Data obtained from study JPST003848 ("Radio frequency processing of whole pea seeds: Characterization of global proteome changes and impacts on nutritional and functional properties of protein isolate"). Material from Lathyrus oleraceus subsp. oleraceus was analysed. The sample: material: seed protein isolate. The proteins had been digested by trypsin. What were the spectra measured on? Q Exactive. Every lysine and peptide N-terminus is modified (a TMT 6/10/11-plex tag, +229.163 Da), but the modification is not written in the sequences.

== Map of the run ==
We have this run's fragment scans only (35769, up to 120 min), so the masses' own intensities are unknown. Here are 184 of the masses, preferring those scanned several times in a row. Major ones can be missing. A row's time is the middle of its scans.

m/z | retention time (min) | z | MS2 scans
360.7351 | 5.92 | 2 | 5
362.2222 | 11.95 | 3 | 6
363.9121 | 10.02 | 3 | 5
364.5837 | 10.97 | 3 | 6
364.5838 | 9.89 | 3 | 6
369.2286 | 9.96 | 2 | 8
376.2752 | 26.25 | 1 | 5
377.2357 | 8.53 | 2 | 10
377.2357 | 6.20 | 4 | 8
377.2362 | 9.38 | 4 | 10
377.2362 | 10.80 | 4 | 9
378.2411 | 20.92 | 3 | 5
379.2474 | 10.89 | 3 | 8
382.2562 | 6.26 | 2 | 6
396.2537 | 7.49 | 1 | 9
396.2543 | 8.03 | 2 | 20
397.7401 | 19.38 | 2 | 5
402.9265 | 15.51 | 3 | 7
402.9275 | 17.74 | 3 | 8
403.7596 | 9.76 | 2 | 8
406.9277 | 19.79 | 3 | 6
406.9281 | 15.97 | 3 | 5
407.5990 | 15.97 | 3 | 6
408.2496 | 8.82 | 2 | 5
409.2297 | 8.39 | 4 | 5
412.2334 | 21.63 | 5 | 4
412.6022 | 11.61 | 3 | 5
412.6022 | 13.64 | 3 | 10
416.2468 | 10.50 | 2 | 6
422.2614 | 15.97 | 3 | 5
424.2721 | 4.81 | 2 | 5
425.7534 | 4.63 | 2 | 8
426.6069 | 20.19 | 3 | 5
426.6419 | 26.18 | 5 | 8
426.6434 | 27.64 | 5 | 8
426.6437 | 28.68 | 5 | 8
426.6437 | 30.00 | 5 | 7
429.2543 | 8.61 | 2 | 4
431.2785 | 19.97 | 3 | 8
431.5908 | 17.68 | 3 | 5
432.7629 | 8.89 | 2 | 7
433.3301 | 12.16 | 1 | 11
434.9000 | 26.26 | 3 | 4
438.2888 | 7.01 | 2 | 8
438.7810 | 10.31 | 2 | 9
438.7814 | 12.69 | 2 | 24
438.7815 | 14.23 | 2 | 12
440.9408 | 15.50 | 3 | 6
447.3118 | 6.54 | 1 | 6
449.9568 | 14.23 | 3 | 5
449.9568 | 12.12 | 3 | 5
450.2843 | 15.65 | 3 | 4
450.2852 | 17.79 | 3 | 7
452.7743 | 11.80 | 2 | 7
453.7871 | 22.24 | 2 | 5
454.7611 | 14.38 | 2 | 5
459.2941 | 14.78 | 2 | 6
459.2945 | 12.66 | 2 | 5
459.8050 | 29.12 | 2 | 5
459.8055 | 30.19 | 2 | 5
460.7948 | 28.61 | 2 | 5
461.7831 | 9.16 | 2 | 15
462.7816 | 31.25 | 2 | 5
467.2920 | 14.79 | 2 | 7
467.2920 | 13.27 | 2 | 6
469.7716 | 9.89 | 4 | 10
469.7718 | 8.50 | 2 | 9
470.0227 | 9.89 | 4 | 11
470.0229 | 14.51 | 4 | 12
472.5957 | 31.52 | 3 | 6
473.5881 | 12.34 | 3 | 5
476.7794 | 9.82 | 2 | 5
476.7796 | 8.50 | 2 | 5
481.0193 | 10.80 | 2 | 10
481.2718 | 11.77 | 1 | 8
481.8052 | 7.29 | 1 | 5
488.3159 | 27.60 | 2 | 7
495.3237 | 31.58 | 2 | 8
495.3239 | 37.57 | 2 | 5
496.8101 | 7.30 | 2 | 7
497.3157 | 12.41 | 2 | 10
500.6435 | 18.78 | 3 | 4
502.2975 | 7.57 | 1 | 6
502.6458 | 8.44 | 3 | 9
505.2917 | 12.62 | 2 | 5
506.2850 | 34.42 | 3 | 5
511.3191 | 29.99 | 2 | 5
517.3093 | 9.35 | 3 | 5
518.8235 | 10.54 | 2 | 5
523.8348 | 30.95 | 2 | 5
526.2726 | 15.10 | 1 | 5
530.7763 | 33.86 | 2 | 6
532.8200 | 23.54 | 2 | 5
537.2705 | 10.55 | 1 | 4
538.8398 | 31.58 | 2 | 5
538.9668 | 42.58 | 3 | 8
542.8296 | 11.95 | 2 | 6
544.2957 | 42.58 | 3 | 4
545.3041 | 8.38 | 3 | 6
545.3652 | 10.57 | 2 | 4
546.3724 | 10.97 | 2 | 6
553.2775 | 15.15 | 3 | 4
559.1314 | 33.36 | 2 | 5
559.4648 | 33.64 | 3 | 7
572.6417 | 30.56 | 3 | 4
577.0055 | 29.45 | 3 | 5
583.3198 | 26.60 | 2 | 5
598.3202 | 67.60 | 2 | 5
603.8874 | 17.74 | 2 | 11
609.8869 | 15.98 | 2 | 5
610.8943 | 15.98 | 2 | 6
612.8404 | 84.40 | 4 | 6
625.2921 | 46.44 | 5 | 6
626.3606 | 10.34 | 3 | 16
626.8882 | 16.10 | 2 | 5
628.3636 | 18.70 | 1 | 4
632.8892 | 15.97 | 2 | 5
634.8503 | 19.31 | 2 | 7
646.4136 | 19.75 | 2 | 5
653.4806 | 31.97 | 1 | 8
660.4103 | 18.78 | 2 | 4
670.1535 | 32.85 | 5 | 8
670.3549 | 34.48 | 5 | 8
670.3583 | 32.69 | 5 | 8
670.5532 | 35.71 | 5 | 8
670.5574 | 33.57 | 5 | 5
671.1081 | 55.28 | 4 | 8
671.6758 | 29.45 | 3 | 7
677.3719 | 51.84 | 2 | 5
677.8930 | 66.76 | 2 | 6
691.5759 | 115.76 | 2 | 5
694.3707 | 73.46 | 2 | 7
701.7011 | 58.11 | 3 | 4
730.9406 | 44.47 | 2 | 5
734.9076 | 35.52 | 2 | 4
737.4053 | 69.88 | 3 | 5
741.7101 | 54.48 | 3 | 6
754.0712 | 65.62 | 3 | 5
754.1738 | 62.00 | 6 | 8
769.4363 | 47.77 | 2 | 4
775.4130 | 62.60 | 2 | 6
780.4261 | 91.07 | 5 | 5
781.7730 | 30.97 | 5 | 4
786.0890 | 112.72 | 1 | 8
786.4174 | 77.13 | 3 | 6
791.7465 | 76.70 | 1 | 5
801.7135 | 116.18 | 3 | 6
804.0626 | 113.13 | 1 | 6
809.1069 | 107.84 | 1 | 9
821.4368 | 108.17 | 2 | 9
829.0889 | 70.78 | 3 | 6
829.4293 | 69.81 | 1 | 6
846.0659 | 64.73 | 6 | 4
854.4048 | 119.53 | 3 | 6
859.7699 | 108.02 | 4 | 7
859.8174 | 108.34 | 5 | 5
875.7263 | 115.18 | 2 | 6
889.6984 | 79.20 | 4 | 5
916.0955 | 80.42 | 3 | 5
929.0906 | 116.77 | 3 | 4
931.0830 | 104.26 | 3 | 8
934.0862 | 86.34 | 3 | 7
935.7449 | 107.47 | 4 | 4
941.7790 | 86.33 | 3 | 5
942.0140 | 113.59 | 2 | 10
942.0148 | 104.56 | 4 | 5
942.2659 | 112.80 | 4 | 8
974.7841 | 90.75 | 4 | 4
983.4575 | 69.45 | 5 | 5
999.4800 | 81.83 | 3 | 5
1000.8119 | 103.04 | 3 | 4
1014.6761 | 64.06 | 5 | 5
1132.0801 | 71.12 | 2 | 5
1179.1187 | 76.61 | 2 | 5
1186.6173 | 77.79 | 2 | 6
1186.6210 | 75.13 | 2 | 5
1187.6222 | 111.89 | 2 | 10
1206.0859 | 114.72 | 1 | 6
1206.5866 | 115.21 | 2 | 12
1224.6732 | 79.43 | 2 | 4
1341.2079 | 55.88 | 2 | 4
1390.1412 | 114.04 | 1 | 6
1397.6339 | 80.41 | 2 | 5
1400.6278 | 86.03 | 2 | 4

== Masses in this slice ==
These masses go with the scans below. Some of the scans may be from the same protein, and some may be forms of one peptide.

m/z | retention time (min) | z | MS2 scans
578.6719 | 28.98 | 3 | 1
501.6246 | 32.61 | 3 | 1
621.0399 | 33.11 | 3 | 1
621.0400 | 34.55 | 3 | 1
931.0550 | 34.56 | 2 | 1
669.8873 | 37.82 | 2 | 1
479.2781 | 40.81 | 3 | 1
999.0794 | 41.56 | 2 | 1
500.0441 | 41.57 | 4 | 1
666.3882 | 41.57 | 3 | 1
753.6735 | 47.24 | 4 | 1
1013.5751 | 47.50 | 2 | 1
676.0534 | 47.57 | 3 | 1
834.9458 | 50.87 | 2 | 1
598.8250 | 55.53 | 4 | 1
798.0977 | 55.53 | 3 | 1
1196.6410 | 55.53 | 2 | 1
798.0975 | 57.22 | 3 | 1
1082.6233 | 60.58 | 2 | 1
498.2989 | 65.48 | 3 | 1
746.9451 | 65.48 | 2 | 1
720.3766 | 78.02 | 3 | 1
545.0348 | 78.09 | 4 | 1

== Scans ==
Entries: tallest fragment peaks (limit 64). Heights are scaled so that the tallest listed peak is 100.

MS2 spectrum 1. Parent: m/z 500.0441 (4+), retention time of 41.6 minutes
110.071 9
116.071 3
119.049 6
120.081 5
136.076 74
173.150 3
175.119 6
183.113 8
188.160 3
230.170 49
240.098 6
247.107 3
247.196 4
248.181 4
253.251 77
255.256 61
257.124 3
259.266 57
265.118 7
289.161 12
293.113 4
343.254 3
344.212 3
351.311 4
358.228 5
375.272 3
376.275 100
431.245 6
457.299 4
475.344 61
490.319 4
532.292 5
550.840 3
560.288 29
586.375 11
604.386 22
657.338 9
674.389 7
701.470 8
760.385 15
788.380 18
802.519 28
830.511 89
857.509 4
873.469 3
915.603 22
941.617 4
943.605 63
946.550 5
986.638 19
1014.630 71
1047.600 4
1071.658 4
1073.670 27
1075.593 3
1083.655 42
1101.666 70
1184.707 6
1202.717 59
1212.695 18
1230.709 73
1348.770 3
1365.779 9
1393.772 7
Call: NKELASEYEVK (prob. 99%)
Protein: Protein disulfide-isomerase (KIW84_052612, A0A9D4WP68)
Explained peaks: y1 376.28, b3 830.51, immonium Y 136.08, b7 1230.71, b5 1014.63, b6 1101.67, b4 943.61, y2 475.34, a7 1202.72, intact tag 230.17, b6-H2O 1083.66, a3 802.52, a6 1073.67, a4 915.60, y3 604.39, a5 986.64, b7-H2O 1212.70, y3-H2O 586.38, a8 1365.78, b2 701.47, b8 1393.77, int. EY-CO 265.12, int. EY 293.11, b1 344.21

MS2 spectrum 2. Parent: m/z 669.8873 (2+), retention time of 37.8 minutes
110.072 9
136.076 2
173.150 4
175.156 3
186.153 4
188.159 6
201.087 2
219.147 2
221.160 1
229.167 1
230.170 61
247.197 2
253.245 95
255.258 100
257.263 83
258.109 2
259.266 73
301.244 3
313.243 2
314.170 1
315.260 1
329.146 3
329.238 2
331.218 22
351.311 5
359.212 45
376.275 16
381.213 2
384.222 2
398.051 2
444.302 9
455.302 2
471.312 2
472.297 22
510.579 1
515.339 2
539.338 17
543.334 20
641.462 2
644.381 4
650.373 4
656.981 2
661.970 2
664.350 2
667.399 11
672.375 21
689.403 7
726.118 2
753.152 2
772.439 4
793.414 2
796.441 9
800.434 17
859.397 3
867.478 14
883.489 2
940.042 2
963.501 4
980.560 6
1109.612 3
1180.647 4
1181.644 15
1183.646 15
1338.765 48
Call: EIAEQYK (prob. 99%)
Protein: Protein disulfide-isomerase (KIW84_052612, A0A9D4WP68)
Explained peaks: intact tag 230.17, p 1338.77, b1 359.21, a1 331.22, b2 472.30, b4 672.38, b3 543.33, y2 539.34, b5 800.43, y1 376.28, y5 867.48, y3 667.40, a2 444.30, y4 796.44, y6 980.56, a4 644.38, y3-NH3 650.37, b6 963.50, a5 772.44, int. AEQ 329.15, a3 515.34, immonium Y 136.08, int. IAE 314.17

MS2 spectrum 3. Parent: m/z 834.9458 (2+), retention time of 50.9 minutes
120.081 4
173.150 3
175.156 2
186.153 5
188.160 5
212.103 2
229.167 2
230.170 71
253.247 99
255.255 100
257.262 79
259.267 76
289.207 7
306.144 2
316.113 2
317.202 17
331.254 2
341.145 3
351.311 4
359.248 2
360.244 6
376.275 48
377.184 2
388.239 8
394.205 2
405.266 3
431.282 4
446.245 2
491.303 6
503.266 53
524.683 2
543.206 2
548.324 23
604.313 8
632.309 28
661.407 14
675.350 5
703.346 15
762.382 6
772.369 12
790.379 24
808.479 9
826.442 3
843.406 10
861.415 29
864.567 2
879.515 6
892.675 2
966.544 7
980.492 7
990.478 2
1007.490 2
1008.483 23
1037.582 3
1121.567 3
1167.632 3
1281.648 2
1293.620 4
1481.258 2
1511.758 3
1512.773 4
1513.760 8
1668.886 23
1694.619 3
Call: SADEASAFIGDK (prob. 99%)
Protein: Protein disulfide-isomerase (KIW84_052612, A0A9D4WP68)
Explained peaks: intact tag 230.17, b3 503.27, y1 376.28, b7 861.42, b4 632.31, b6 790.38, p 1668.89, b8 1008.48, y3 548.32, b1 317.20, b5 703.35, y4 661.41, b6-H2O 772.37, b7-H2O 843.41, y5 808.48, b2 388.24, a4 604.31, a1 289.21, y7 966.54, a8 980.49, a2 360.24, y2 491.30, a6 762.38, y6 879.52, a5 675.35, b11 1293.62, immonium F 120.08, y8 1037.58, b9 1121.57, int. ADE 316.11, y10 1281.65, b8-H2O 990.48, int. SAF 306.14, y1-NH3 359.25, int. ASAF 377.18

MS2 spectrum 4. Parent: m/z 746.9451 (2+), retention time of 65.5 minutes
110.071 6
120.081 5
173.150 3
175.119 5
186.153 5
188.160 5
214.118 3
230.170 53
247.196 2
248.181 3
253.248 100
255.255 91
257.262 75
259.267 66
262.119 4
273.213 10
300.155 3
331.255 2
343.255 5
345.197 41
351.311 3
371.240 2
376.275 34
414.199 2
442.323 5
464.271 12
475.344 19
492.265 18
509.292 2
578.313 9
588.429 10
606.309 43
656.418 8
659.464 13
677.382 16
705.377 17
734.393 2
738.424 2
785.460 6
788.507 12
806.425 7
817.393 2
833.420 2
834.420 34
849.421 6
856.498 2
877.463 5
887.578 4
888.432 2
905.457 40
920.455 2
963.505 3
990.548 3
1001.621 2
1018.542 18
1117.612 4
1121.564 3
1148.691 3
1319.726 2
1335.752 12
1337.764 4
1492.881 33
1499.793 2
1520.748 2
Call: DFNVEALVK (prob. 99%)
Protein: Protein disulfide-isomerase (KIW84_052612, A0A9D4WP68)
Explained peaks: intact tag 230.17, b3 606.31, b1 345.20, b6 905.46, b5 834.42, y1 376.28, p 1492.88, y2 475.34, b7 1018.54, b2 492.27, b4 705.38, a4 677.38, y4 659.46, a2 464.27, y5 788.51, y3 588.43, a3 578.31, a5 806.43, immonium F 120.08, a6 877.46, y6 887.58, b8 1117.61, a7 990.55, int. VEA 300.16, y8 1148.69, b6-NH3 888.43, int. NVEA 414.20, b5-NH3 817.39, p-NH3^2 738.42, y7 1001.62

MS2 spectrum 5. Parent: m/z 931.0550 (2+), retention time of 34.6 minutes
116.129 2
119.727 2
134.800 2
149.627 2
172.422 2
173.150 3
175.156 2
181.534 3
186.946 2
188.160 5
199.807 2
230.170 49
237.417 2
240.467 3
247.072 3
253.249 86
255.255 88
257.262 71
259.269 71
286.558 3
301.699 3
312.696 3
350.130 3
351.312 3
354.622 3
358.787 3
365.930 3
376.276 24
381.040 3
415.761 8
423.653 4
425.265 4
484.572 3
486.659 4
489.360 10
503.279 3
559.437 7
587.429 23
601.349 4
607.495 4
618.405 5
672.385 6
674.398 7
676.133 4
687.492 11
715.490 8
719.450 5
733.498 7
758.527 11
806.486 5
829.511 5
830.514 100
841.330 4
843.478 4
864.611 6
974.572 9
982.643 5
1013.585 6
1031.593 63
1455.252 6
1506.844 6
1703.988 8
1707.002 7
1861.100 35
Call: KQN(deam)GPASTEIK (prob. 90%)
Protein: Protein disulfide-isomerase (KIW84_052612, A0A9D4WP68)
Explained peaks: b3 830.51, y8 1031.59, intact tag 230.17, p 1861.10, y1 376.28, b1 587.43, a2 687.49, y2 489.36, y7 974.57, b2 715.49, a1 559.44, y8-H2O 1013.59, y3 618.41, y5 806.49, y4 719.45

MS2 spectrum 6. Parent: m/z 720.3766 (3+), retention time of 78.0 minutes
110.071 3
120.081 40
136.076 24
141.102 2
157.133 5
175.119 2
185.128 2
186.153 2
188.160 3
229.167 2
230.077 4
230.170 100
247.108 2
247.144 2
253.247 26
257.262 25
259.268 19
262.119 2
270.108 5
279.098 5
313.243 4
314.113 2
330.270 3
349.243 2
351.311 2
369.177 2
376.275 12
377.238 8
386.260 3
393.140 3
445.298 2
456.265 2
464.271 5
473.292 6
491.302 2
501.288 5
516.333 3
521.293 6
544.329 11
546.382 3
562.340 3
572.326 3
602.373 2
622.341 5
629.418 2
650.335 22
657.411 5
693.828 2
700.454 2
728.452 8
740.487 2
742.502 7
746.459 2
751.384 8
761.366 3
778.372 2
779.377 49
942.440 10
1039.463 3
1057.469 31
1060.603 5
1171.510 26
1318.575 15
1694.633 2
Call: unassigned

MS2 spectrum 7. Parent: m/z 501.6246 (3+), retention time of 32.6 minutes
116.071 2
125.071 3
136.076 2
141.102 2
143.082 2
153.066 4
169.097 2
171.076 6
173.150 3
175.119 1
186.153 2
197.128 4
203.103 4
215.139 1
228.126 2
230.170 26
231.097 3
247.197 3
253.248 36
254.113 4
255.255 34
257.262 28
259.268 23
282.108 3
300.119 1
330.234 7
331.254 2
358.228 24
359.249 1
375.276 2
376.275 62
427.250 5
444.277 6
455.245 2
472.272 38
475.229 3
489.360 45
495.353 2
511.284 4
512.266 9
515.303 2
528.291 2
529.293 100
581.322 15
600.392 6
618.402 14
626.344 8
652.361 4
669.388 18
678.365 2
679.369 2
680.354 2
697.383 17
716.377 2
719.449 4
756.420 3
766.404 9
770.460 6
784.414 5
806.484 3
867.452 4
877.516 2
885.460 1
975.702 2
Compared with scan 5, the neutral mass is about 358.24 Da lighter. Recurring here: scan 5's y1, y2, y3, y4 and y5. Shifted by that mass: that scan's b3 to 472.27 (b2 here).
Call: QNGPASTEIK (prob. 99%)
Protein: Protein disulfide-isomerase (KIW84_052612, A0A9D4WP68)
Explained peaks: b3 529.29, y1 376.28, y2 489.36, b2 472.27, intact tag 230.17, b1 358.23, a5 669.39, b5 697.38, y3 618.40, b6-H2O 766.40, b3-NH3 512.27, b4 626.34, a1 330.23, y3-H2O 600.39, a2 444.28, b6 784.41, int. TE-CO 203.10, y4 719.45, b3-H2O 511.28, b7-H2O 867.45, a6 756.42, y5 806.48, int. TE 231.10, b2-NH3 455.25, b5-H2O 679.37, int. PA-CO 141.10, b5-NH3 680.35, int. PA 169.10, y6 877.52, y1-NH3 359.25, b7 885.46

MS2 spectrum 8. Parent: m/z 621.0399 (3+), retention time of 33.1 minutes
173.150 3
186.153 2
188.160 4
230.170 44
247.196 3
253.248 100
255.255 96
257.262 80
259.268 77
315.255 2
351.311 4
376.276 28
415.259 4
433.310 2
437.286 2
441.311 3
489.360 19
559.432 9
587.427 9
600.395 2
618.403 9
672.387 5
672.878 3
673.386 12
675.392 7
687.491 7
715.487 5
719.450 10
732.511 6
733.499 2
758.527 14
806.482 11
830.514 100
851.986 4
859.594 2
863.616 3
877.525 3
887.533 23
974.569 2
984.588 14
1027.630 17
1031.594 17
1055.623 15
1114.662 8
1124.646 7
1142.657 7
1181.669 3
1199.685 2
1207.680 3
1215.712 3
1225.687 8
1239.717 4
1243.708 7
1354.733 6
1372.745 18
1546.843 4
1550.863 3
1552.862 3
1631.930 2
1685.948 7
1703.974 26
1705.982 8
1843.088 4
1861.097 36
The same neutral mass as scan 5, in a different charge state. Recurring here: that scan's b3, y1, y2, y3, y4, y5, y7 and y8.
Call: KQN(deam)GPASTEIK (prob. 99%)
Protein: Protein disulfide-isomerase (KIW84_052612, A0A9D4WP68)
Explained peaks: b3 830.51, intact tag 230.17, p 1861.10, y1 376.28, b4 887.53, y2 489.36, b9 1372.75, y8 1031.59, a6 1027.63, b6 1055.62, b5 984.59, y5 806.48, y4 719.45, a1 559.43, y3 618.40, b1 587.43, a7 1114.66, b8-H2O 1225.69, b8 1243.71, a2 687.49, b7 1142.66, b7-H2O 1124.65, b9-H2O 1354.73, b2 715.49, a8 1215.71, y6 877.53, y7 974.57, y3-H2O 600.40

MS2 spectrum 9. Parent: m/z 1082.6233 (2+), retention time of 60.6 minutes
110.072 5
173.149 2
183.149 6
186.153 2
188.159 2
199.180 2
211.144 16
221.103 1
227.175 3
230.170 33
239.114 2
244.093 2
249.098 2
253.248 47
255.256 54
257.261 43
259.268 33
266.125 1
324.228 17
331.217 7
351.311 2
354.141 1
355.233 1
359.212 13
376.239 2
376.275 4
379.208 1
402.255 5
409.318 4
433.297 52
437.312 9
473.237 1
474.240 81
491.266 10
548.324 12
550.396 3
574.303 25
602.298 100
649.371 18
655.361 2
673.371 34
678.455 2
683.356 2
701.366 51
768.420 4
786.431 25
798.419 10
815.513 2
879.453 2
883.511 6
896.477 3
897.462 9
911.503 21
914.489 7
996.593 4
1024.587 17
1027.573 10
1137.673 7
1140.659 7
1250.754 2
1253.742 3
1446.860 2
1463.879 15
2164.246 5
Call: EDQVPLIIIQHTDGK (prob. 99%)
Protein: Protein disulfide-isomerase (KIW84_052612, A0A9D4WP68)
Explained peaks: b3 602.30, b2 474.24, y2 433.30, b4 701.37, a4 673.37, intact tag 230.17, y5 786.43, a3 574.30, b6 911.50, y4 649.37, b7 1024.59, int. PLI 324.23, int. PL 211.14, y11 1463.88, b1 359.21, y3 548.32, y7 1027.57, b5 798.42, int. PLII 437.31, y6-NH3 897.46, y6 914.49, a1 331.22, y8 1140.66, b8 1137.67, int. PL-CO 183.15, a6 883.51, p 2164.25, immonium H 110.07, y1 376.28, y5-H2O 768.42, a7 996.59, int. PLIII 550.40, y6-H2O 896.48, y9 1253.74, int. LI 227.18, y11-NH3 1446.86, b9 1250.75, int. PLIIIQ 678.46, b4-H2O 683.36, int. LI-CO 199.18, int. DQ 244.09, int. HT 239.11, int. IIQ 355.23, int. HT-H2O 221.10, int. IQH 379.21, int. HTD 354.14, int. QH 266.13

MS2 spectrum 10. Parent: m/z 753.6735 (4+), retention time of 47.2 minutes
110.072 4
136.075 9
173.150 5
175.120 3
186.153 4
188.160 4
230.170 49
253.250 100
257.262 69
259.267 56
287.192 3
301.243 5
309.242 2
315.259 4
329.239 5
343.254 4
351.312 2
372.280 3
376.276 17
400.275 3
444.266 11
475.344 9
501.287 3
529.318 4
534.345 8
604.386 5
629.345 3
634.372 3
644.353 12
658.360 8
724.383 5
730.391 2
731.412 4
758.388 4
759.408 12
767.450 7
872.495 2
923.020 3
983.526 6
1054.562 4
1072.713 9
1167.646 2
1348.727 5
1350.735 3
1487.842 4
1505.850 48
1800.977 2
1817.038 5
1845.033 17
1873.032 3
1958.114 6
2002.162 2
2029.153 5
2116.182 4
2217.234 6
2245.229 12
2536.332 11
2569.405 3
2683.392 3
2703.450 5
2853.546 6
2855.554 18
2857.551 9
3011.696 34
Against scan 1, the neutral mass is about 1014.52 Da heavier. Recurring here: that scan's y1, y2 and y3. Shifted by that mass: that scan's b3 to 1845.03 (b10 here), b4 to 1958.11 (b11 here), b5 to 2029.15 (b12 here), b6 to 2116.18 (b13 here), b7 to 2245.23 (b14 here).
Call: VDANEEKNKELASEYEVK (prob. 99%)
Protein: Protein disulfide-isomerase (KIW84_052612, A0A9D4WP68)
Explained peaks: intact tag 230.17, y1 376.28, b10 1845.03, b14 2245.23, b2 444.27, y2 475.34, immonium Y 136.08, y4 767.45, a14 2217.23, b11 1958.11, y6 983.53, b1 329.24, y3 604.39, b12 2029.15, a10 1817.04, a1 301.24, b13 2116.18, b5 758.39, y7 1054.56, b4 629.35, b10^2 923.02, y8 1167.65, a5 730.39

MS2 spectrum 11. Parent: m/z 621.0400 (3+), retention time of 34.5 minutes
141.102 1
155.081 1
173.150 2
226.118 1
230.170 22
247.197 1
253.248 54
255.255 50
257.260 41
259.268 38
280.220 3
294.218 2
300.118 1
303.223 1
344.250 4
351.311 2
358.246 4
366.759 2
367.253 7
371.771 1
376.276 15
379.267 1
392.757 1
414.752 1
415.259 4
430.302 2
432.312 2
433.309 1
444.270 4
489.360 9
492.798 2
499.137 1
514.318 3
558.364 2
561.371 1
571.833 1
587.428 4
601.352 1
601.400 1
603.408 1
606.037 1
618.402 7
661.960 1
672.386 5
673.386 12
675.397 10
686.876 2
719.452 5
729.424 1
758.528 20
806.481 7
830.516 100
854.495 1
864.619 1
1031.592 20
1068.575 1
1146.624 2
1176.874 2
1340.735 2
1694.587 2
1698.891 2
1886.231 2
The same precursor as scan 8. The peaks in common include scan 8's b1, b3, y1, y2, y3, y4, y5 and y8.
Call: KQN(deam)GPASTEIK (prob. 99%)
Protein: Protein disulfide-isomerase (KIW84_052612, A0A9D4WP68)
Explained peaks: b3 830.52, intact tag 230.17, y8 1031.59, y1 376.28, y2 489.36, y5 806.48, y3 618.40, y4 719.45, b4^2 444.27, b1 587.43, b2^2 358.25, b9^2 686.88, b1^2 294.22, b5^2 492.80, y9 1146.62, int. GPA 226.12, b7^2 571.83

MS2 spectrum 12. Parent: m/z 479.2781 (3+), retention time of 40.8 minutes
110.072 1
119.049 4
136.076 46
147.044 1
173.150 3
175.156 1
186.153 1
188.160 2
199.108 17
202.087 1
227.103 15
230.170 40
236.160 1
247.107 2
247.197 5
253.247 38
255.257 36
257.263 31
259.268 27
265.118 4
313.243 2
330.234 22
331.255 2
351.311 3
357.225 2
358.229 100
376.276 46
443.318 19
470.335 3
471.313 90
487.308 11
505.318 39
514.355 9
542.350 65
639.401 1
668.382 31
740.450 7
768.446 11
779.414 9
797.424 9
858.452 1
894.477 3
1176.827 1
Call: QLAPEYEK (prob. 99%)
Protein: Protein disulfide-isomerase (KIW84_052612, A0A9D4WP68)
Explained peaks: b1 358.23, b2 471.31, b3 542.35, immonium Y 136.08, y1 376.28, intact tag 230.17, y2 505.32, y3 668.38, a1 330.23, a2 443.32, int. PE-CO 199.11, int. PE 227.10, b5 768.45, y2-H2O 487.31, y4 797.42, y4-H2O 779.41, a3 514.36, a5 740.45, y5 894.48, b4 639.40

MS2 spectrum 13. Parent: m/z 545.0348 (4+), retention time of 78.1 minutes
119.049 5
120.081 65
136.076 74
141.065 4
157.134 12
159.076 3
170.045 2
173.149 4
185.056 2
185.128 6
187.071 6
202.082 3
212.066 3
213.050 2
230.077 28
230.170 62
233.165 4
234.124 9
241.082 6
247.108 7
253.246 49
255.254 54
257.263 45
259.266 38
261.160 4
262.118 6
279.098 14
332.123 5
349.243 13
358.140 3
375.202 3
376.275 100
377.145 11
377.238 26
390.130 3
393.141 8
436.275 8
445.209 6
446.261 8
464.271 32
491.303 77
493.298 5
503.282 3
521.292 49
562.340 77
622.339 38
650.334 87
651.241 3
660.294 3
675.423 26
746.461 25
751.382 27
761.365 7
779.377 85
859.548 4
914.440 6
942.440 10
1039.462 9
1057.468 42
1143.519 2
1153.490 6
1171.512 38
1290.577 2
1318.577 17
Call: FSGEEYDNFLALADK (prob. 99%)
Protein: Protein disulfide-isomerase (KIW84_052612, A0A9D4WP68)
Explained peaks: y1 376.28, b4 650.33, b5 779.38, y2 491.30, y3 562.34, immonium Y 136.08, immonium F 120.08, intact tag 230.17, b3 521.29, b7 1057.47, a4 622.34, b8 1171.51, b2 464.27, int. DN 230.08, a5 751.38, b1 377.24, y4 675.42, y5 746.46, b9 1318.58, int. YD 279.10, a1 349.24, int. LA-CO 157.13, int. DNF 377.15, b6 942.44, b7-H2O 1039.46, int. NF-CO 234.12, int. YDN 393.14, b2-H2O 446.26, a2 436.28, b5-H2O 761.37, int. NF 262.12, b8-H2O 1153.49, int. GE 187.07, int. LA 185.13, a6 914.44, a3 493.30, int. FL 261.16, int. FL-CO 233.17, y6 859.55, b3-H2O 503.28, int. NFL 375.20, int. GE-CO 159.08, int. DN-CO 202.08, a8 1143.52, a9 1290.58

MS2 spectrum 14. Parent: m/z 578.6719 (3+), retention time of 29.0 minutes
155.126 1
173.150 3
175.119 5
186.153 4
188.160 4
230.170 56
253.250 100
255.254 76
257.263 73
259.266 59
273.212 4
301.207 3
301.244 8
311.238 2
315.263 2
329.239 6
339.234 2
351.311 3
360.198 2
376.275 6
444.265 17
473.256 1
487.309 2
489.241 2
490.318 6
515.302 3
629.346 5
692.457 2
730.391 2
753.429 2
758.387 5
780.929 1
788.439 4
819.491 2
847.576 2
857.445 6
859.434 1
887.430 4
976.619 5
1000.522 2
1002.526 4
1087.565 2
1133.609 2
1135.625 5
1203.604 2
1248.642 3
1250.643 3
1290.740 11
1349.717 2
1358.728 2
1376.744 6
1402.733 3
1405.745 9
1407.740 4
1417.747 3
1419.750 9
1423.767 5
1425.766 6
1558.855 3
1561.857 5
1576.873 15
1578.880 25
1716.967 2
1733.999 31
Against scan 10, this peptide measures about 1277.67 Da lighter. Shared peaks include scan 10's b1, b2, b4, b5 and y1.
Call: VDANEEKNK (prob. 90%)
Protein: Protein disulfide-isomerase (KIW84_052612, A0A9D4WP68)
Explained peaks: intact tag 230.17, p 1734.00, b2 444.27, y7 1290.74, a1 301.24, b1 329.24, y1 376.28, y2 490.32, b4 629.35, y4 976.62, b5 758.39, b6 887.43, b3 515.30, a5 730.39, b8 1358.73, y3 847.58, a3 487.31, a6 859.43

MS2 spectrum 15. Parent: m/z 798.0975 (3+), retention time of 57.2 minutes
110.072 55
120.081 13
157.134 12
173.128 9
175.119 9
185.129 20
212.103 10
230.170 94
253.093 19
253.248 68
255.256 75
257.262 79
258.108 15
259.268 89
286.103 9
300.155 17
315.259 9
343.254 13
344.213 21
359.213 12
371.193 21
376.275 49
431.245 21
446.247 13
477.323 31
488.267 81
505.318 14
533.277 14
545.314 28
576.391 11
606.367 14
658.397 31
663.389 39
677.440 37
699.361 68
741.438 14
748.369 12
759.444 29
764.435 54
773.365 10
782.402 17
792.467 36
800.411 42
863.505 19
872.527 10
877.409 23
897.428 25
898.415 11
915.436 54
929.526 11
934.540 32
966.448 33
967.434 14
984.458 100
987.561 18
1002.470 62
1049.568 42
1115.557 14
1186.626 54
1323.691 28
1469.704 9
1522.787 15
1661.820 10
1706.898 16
Call: ESVLTLDNTNFHDTVTK (prob. 99%)
Protein: Protein disulfide-isomerase (KIW84_052612, A0A9D4WP68)
Explained peaks: intact tag 230.17, immonium H 110.07, y1 376.28, y4 677.44, y5 792.47, b4 658.40, y2 477.32, b5 759.44, b3 545.31, b7 987.56, b5-H2O 741.44, b2 446.25, immonium F 120.08, b1 359.21, y6 929.53, y3 576.39, b6 872.53
Likely also present: NSGPNTDSLADALAIAQHHDAVTGTEK, charge 4, m/z 798.67; its peaks: b2 431.25, b3 488.27, y2 505.32, y3 606.37, y4 663.39, b5 699.36, y5 764.44, b6 800.41, y6 863.51, b7 915.44, y7 934.54, b8 1002.47, y8 1049.57, b9 1115.56, y9 1186.63, y10 1323.69, y12 1522.79, y14 1706.90

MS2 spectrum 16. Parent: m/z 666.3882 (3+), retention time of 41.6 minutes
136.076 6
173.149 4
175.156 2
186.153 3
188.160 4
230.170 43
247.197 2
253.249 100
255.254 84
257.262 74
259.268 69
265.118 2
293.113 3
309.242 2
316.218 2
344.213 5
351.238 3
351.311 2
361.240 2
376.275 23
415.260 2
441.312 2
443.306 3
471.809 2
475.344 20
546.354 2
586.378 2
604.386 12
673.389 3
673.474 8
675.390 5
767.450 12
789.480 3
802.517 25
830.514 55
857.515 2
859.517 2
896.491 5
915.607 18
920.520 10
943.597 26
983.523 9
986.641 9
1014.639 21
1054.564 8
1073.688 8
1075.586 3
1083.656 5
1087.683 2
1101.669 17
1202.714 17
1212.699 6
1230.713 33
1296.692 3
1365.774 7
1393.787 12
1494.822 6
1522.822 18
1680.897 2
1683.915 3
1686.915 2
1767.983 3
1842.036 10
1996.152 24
The same neutral mass as scan 1, in a different charge state and at about the same time. Shared peaks include that scan's b4, b5, b6, b7, b8, y1, y2 and y3.
Call: NKELASEYEVK (prob. 99%)
Protein: Protein disulfide-isomerase (KIW84_052612, A0A9D4WP68)
Explained peaks: b3 830.51, intact tag 230.17, b7 1230.71, b4 943.60, a3 802.52, y1 376.28, b5 1014.64, y2 475.34, a4 915.61, b9 1522.82, b6 1101.67, a7 1202.71, y4 767.45, b8 1393.79, y3 604.39, y6 983.52, a5 986.64, a2 673.47, y7 1054.56, a8 1365.77, immonium Y 136.08, b7-H2O 1212.70, a9 1494.82, y5 896.49, b1 344.21, b6-H2O 1083.66, y9 1296.69, b2^2 351.24, y3-H2O 586.38, a1 316.22

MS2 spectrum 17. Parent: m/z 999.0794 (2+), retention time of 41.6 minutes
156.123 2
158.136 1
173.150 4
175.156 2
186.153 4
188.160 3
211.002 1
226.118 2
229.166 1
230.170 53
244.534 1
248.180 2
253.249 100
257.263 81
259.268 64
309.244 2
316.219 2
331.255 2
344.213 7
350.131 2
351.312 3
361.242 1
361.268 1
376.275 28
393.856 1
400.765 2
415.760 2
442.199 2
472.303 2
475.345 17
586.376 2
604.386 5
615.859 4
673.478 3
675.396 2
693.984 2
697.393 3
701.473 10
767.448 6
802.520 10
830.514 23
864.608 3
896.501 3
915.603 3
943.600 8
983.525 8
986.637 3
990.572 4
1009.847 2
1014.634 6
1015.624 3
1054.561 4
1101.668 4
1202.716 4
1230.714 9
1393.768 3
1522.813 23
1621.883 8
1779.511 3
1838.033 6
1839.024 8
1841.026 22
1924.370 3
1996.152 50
The same neutral mass as scan 16, in a different charge state and at about the same time. Recurring here: scan 16's b9, y1, y2, y3, y4, y5, y6 and y7.
Call: NKELASEYEVK (prob. 99%)
Protein: Protein disulfide-isomerase (KIW84_052612, A0A9D4WP68)
Explained peaks: intact tag 230.17, y1 376.28, b3 830.51, b9 1522.81, y2 475.35, b2 701.47, a3 802.52, b7 1230.71, b4 943.60, b10 1621.88, y6 983.53, b1 344.21, b5 1014.63, y4 767.45, y3 604.39, a7 1202.72, b6 1101.67, p-NH3^2 990.57, y7 1054.56, b7^2 615.86, a4 915.60, b8 1393.77, a2 673.48, a5 986.64, y5 896.50, b8^2 697.39, y3-H2O 586.38, a1 316.22

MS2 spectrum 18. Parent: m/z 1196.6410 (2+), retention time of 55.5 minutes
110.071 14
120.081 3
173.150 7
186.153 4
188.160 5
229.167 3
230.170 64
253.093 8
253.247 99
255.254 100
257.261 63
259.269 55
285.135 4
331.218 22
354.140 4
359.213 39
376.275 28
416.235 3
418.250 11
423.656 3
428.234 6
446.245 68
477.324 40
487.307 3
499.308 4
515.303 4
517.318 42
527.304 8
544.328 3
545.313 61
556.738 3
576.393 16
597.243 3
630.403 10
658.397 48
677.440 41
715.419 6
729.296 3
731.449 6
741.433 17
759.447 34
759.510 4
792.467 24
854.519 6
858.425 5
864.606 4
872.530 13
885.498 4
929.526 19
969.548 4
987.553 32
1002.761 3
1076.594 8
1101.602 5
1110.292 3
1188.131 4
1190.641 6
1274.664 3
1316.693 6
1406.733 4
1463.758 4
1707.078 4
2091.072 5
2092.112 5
The same neutral mass as scan 15, in a different charge state, but 2 min earlier. The peaks in common include that scan's b6, b7, y1, y2, y3, y4, y5 and y6.
Call: ESVLTLDNTNFHDTVTK (prob. 99%)
Protein: Protein disulfide-isomerase (KIW84_052612, A0A9D4WP68)
Explained peaks: b2 446.25, intact tag 230.17, b3 545.31, b4 658.40, a3 517.32, y4 677.44, y2 477.32, b1 359.21, b5 759.45, b7 987.55, y1 376.28, y5 792.47, a1 331.22, y6 929.53, b5-H2O 741.43, y3 576.39, immonium H 110.07, b6 872.53, a2 418.25, a4 630.40, int. HD 253.09, b3-H2O 527.30, y7 1076.59, b2-H2O 428.23, a5 731.45, b6-H2O 854.52, b10 1316.69, y8 1190.64, b13^2 858.43, b8 1101.60, int. FH 285.14, b11 1463.76, p-NH3^2 1188.13, int. HDT 354.14, b7-H2O 969.55, y9-NH3 1274.66, immonium F 120.08

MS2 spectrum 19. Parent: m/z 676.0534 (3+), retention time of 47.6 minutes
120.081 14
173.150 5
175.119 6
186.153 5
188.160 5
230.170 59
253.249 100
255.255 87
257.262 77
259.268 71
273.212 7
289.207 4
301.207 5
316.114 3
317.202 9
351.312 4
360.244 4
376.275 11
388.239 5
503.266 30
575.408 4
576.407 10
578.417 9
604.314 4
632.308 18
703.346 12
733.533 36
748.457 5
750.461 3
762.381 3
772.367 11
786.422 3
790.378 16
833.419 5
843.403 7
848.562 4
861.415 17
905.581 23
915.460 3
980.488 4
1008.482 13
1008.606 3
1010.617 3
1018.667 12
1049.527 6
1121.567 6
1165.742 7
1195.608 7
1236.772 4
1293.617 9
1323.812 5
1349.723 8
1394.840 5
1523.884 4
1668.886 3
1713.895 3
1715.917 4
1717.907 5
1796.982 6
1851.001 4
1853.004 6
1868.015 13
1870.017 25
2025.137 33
Relative to scan 3, the neutral mass is about 357.26 Da heavier. Recurring here: scan 3's b4, b5, b6, b7, b8, b9, b11 and y1. Shifted by that mass: scan 3's y2 to 848.56 (y3 here), y3 to 905.58 (y4 here), y4 to 1018.67 (y5 here), y5 to 1165.74 (y6 here), y6 to 1236.77 (y7 here).
Call: SADEASAFIGDKK (prob. 99%)
Protein: Protein disulfide-isomerase (KIW84_052612, A0A9D4WP68)
Explained peaks: intact tag 230.17, y2 733.53, b3 503.27, y4 905.58, b4 632.31, b7 861.42, b6 790.38, immonium F 120.08, b8 1008.48, y5 1018.67, b5 703.35, y1 376.28, b6-H2O 772.37, b11 1293.62, b1 317.20, y6 1165.74, b7-H2O 843.40, b9 1121.57, y8 1323.81, y9 1394.84, b2 388.24, a7 833.42, a1 289.21, a4 604.31, a8 980.49, y7 1236.77, y10 1523.88, y3 848.56, a2 360.24, a6 762.38, int. ADE 316.11

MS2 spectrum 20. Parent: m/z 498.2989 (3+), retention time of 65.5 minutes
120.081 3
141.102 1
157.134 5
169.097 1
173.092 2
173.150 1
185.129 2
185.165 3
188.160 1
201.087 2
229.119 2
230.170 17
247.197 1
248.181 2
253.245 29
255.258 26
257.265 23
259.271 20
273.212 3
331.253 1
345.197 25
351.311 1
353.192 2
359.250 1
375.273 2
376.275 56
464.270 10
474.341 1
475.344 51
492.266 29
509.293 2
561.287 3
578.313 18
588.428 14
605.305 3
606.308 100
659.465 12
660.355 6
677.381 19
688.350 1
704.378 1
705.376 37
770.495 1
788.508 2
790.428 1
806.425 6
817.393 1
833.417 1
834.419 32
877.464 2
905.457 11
The same neutral mass as scan 4, at another charge and at about the same time. Shared peaks include scan 4's b4, b5, b6, y1, y2, y3, y4 and y5.
Call: DFNVEALVK (prob. 99%)
Protein: Protein disulfide-isomerase (KIW84_052612, A0A9D4WP68)
Explained peaks: b3 606.31, y1 376.28, y2 475.34, b4 705.38, b5 834.42, b2 492.27, b1 345.20, a4 677.38, a3 578.31, intact tag 230.17, y3 588.43, y4 659.47, b6 905.46, a2 464.27, a5 806.43, int. AL-CO 157.13, immonium F 120.08, y5 788.51, int. AL 185.13, a6 877.46, int. EA 201.09, int. VE 229.12, int. EA-CO 173.09, b5-NH3 817.39, y1-NH3 359.25, y5-H2O 770.50, b4-NH3 688.35

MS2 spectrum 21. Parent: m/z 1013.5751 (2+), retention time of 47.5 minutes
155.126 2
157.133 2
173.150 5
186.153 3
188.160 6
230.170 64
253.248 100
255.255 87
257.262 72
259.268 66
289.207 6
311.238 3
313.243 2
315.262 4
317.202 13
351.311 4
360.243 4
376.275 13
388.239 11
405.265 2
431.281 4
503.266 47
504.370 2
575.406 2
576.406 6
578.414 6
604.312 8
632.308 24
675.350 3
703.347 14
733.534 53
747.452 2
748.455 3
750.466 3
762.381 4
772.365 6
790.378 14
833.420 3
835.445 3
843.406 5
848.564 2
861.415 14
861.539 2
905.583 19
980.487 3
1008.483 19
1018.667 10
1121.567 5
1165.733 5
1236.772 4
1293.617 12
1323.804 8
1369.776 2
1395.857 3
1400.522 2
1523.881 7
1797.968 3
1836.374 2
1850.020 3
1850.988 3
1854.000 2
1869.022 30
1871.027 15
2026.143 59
Same neutral mass as scan 19, in a different charge state and at about the same time. Shared peaks include scan 19's y2, y3, y4, y5, y6, y7, y8 and y10.
Call: SADEASAFIGDKK (prob. 99%)
Protein: Protein disulfide-isomerase (KIW84_052612, A0A9D4WP68)
Explained peaks: intact tag 230.17, p 2026.14, y2 733.53, b3 503.27, b4 632.31, b8 1008.48, y4 905.58, b5 703.35, b7 861.42, b6 790.38, y1 376.28, b1 317.20, b11 1293.62, b2 388.24, y5 1018.67, y8 1323.80, a4 604.31, y10 1523.88, b6-H2O 772.37, a1 289.21, y6 1165.73, b9 1121.57, b7-H2O 843.41, y7 1236.77, a2 360.24, a6 762.38, a7 833.42, a8 980.49, a5 675.35, y3 848.56

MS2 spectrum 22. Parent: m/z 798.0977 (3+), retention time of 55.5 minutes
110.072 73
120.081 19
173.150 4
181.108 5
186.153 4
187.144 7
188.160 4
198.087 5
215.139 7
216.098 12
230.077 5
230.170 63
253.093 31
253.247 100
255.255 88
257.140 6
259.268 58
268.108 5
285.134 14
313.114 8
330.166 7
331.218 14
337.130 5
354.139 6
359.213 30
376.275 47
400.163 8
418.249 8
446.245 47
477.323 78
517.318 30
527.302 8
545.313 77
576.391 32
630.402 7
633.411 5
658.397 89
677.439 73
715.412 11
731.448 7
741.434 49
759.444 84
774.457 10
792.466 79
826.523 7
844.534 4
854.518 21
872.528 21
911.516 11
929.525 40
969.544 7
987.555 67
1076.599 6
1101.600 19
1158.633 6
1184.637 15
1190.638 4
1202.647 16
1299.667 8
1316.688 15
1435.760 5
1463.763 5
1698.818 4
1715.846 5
Same precursor as scan 15, but 2 min earlier. Recurring here: that scan's b6, b7, y1, y2, y3, y4, y5 and y6.
Call: ESVLTLDNTNFHDTVTK (prob. 99%)
Protein: Protein disulfide-isomerase (KIW84_052612, A0A9D4WP68)
Explained peaks: b4 658.40, b5 759.44, y5 792.47, y2 477.32, b3 545.31, immonium H 110.07, y4 677.44, b7 987.56, intact tag 230.17, b5-H2O 741.43, b2 446.25, y1 376.28, y6 929.53, y3 576.39, int. HD 253.09, a3 517.32, b1 359.21, b6-H2O 854.52, b6 872.53, immonium F 120.08, b8 1101.60, b9 1202.65, b9-H2O 1184.64, b10 1316.69, a1 331.22, int. FH 285.13, int. NT 216.10, y6-H2O 911.52, y5-H2O 774.46, b3-H2O 527.30, a2 418.25, b10-NH3 1299.67, int. FHD 400.16, a4 630.40, b7-H2O 969.54, int. LT-CO 187.14, int. LT 215.14, int. TLD 330.17, a5 731.45, int. HDT 354.14, y7 1076.60, int. FH-CO 257.14, int. DN 230.08, int. NT-H2O 198.09, b13 1715.85, b11 1463.76, a11 1435.76, a6 844.53, y8 1190.64, b13-NH3 1698.82

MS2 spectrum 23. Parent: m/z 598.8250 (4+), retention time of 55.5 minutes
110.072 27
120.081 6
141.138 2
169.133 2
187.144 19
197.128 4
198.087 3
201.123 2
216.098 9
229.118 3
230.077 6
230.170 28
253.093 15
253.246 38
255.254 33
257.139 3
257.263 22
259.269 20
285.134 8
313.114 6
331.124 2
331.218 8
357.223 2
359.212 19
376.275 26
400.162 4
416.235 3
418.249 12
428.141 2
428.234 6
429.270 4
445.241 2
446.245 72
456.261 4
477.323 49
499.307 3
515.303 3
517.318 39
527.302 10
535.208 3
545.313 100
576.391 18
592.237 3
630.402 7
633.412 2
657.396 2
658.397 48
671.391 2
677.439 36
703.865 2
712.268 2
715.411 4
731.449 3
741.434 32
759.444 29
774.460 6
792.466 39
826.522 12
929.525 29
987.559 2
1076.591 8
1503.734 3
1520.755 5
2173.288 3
Same neutral mass as scan 15, at another charge, but 2 min earlier. The peaks in common include scan 15's b5, b7, y1, y2, y3, y4, y5 and y6.
Call: ESVLTLDNTNFHDTVTK (prob. 99%)
Protein: Protein disulfide-isomerase (KIW84_052612, A0A9D4WP68)
Explained peaks: b3 545.31, b2 446.25, y2 477.32, b4 658.40, a3 517.32, y5 792.47, y4 677.44, b5-H2O 741.43, y6 929.53, b5 759.44, intact tag 230.17, immonium H 110.07, y1 376.28, b1 359.21, y3 576.39, int. HD 253.09, a2 418.25, b3-H2O 527.30, int. NT 216.10, int. FH 285.13, a1 331.22, y7 1076.59, a4 630.40, b2-H2O 428.23, int. DNT-H2O 313.11, immonium F 120.08, int. DN 230.08, y5-H2O 774.46, y11 1520.76, y6-H2O^2 456.26, int. FHD 400.16, int. LD 229.12, int. FH-CO 257.14, a5 731.45, int. NT-H2O 198.09, y11-NH3 1503.73, int. DNT 331.12, b7 987.56, int. TV 201.12

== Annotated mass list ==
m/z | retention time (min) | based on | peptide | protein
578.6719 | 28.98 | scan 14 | VDANEEKNK | Protein disulfide-isomerase (A0A9D4WP68)
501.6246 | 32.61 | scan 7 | QNGPASTEIK | Protein disulfide-isomerase (A0A9D4WP68)
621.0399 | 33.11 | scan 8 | KQN(deam)GPASTEIK | Protein disulfide-isomerase (A0A9D4WP68)
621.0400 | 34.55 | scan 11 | KQN(deam)GPASTEIK | Protein disulfide-isomerase (A0A9D4WP68)
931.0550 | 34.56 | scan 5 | KQN(deam)GPASTEIK | Protein disulfide-isomerase (A0A9D4WP68)
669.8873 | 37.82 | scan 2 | EIAEQYK | Protein disulfide-isomerase (A0A9D4WP68)
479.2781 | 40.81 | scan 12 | QLAPEYEK | Protein disulfide-isomerase (A0A9D4WP68)
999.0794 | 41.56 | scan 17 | NKELASEYEVK | Protein disulfide-isomerase (A0A9D4WP68)
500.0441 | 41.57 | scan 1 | NKELASEYEVK | Protein disulfide-isomerase (A0A9D4WP68)
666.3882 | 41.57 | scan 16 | NKELASEYEVK | Protein disulfide-isomerase (A0A9D4WP68)
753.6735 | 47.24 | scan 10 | VDANEEKNKELASEYEVK | Protein disulfide-isomerase (A0A9D4WP68)
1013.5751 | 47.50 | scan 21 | SADEASAFIGDKK | Protein disulfide-isomerase (A0A9D4WP68)
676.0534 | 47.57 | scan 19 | SADEASAFIGDKK | Protein disulfide-isomerase (A0A9D4WP68)
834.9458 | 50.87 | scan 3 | SADEASAFIGDK | Protein disulfide-isomerase (A0A9D4WP68)
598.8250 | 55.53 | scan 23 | ESVLTLDNTNFHDTVTK | Protein disulfide-isomerase (A0A9D4WP68)
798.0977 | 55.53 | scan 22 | ESVLTLDNTNFHDTVTK | Protein disulfide-isomerase (A0A9D4WP68)
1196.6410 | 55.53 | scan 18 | ESVLTLDNTNFHDTVTK | Protein disulfide-isomerase (A0A9D4WP68)
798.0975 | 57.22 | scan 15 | ESVLTLDNTNFHDTVTK | Protein disulfide-isomerase (A0A9D4WP68)
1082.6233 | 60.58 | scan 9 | EDQVPLIIIQHTDGK | Protein disulfide-isomerase (A0A9D4WP68)
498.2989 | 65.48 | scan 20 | DFNVEALVK | Protein disulfide-isomerase (A0A9D4WP68)
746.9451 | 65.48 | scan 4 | DFNVEALVK | Protein disulfide-isomerase (A0A9D4WP68)
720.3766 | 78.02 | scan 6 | unknown | -
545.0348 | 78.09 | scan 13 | FSGEEYDNFLALADK | Protein disulfide-isomerase (A0A9D4WP68)

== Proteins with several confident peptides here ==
- Scans 1, 2, 3, 4, 5, 7, 8, 9, 10, 11, 12, 13, 14, 15, 16, 17, 18, 19, 20, 21, 22 and 23: 13 peptides of Protein disulfide-isomerase (KIW84_052612, A0A9D4WP68). These scans cover residues 31-47, 65-72, 89-106, 139-162, 172-186, 229-237, 291-297 and 322-336 of its 510 residues.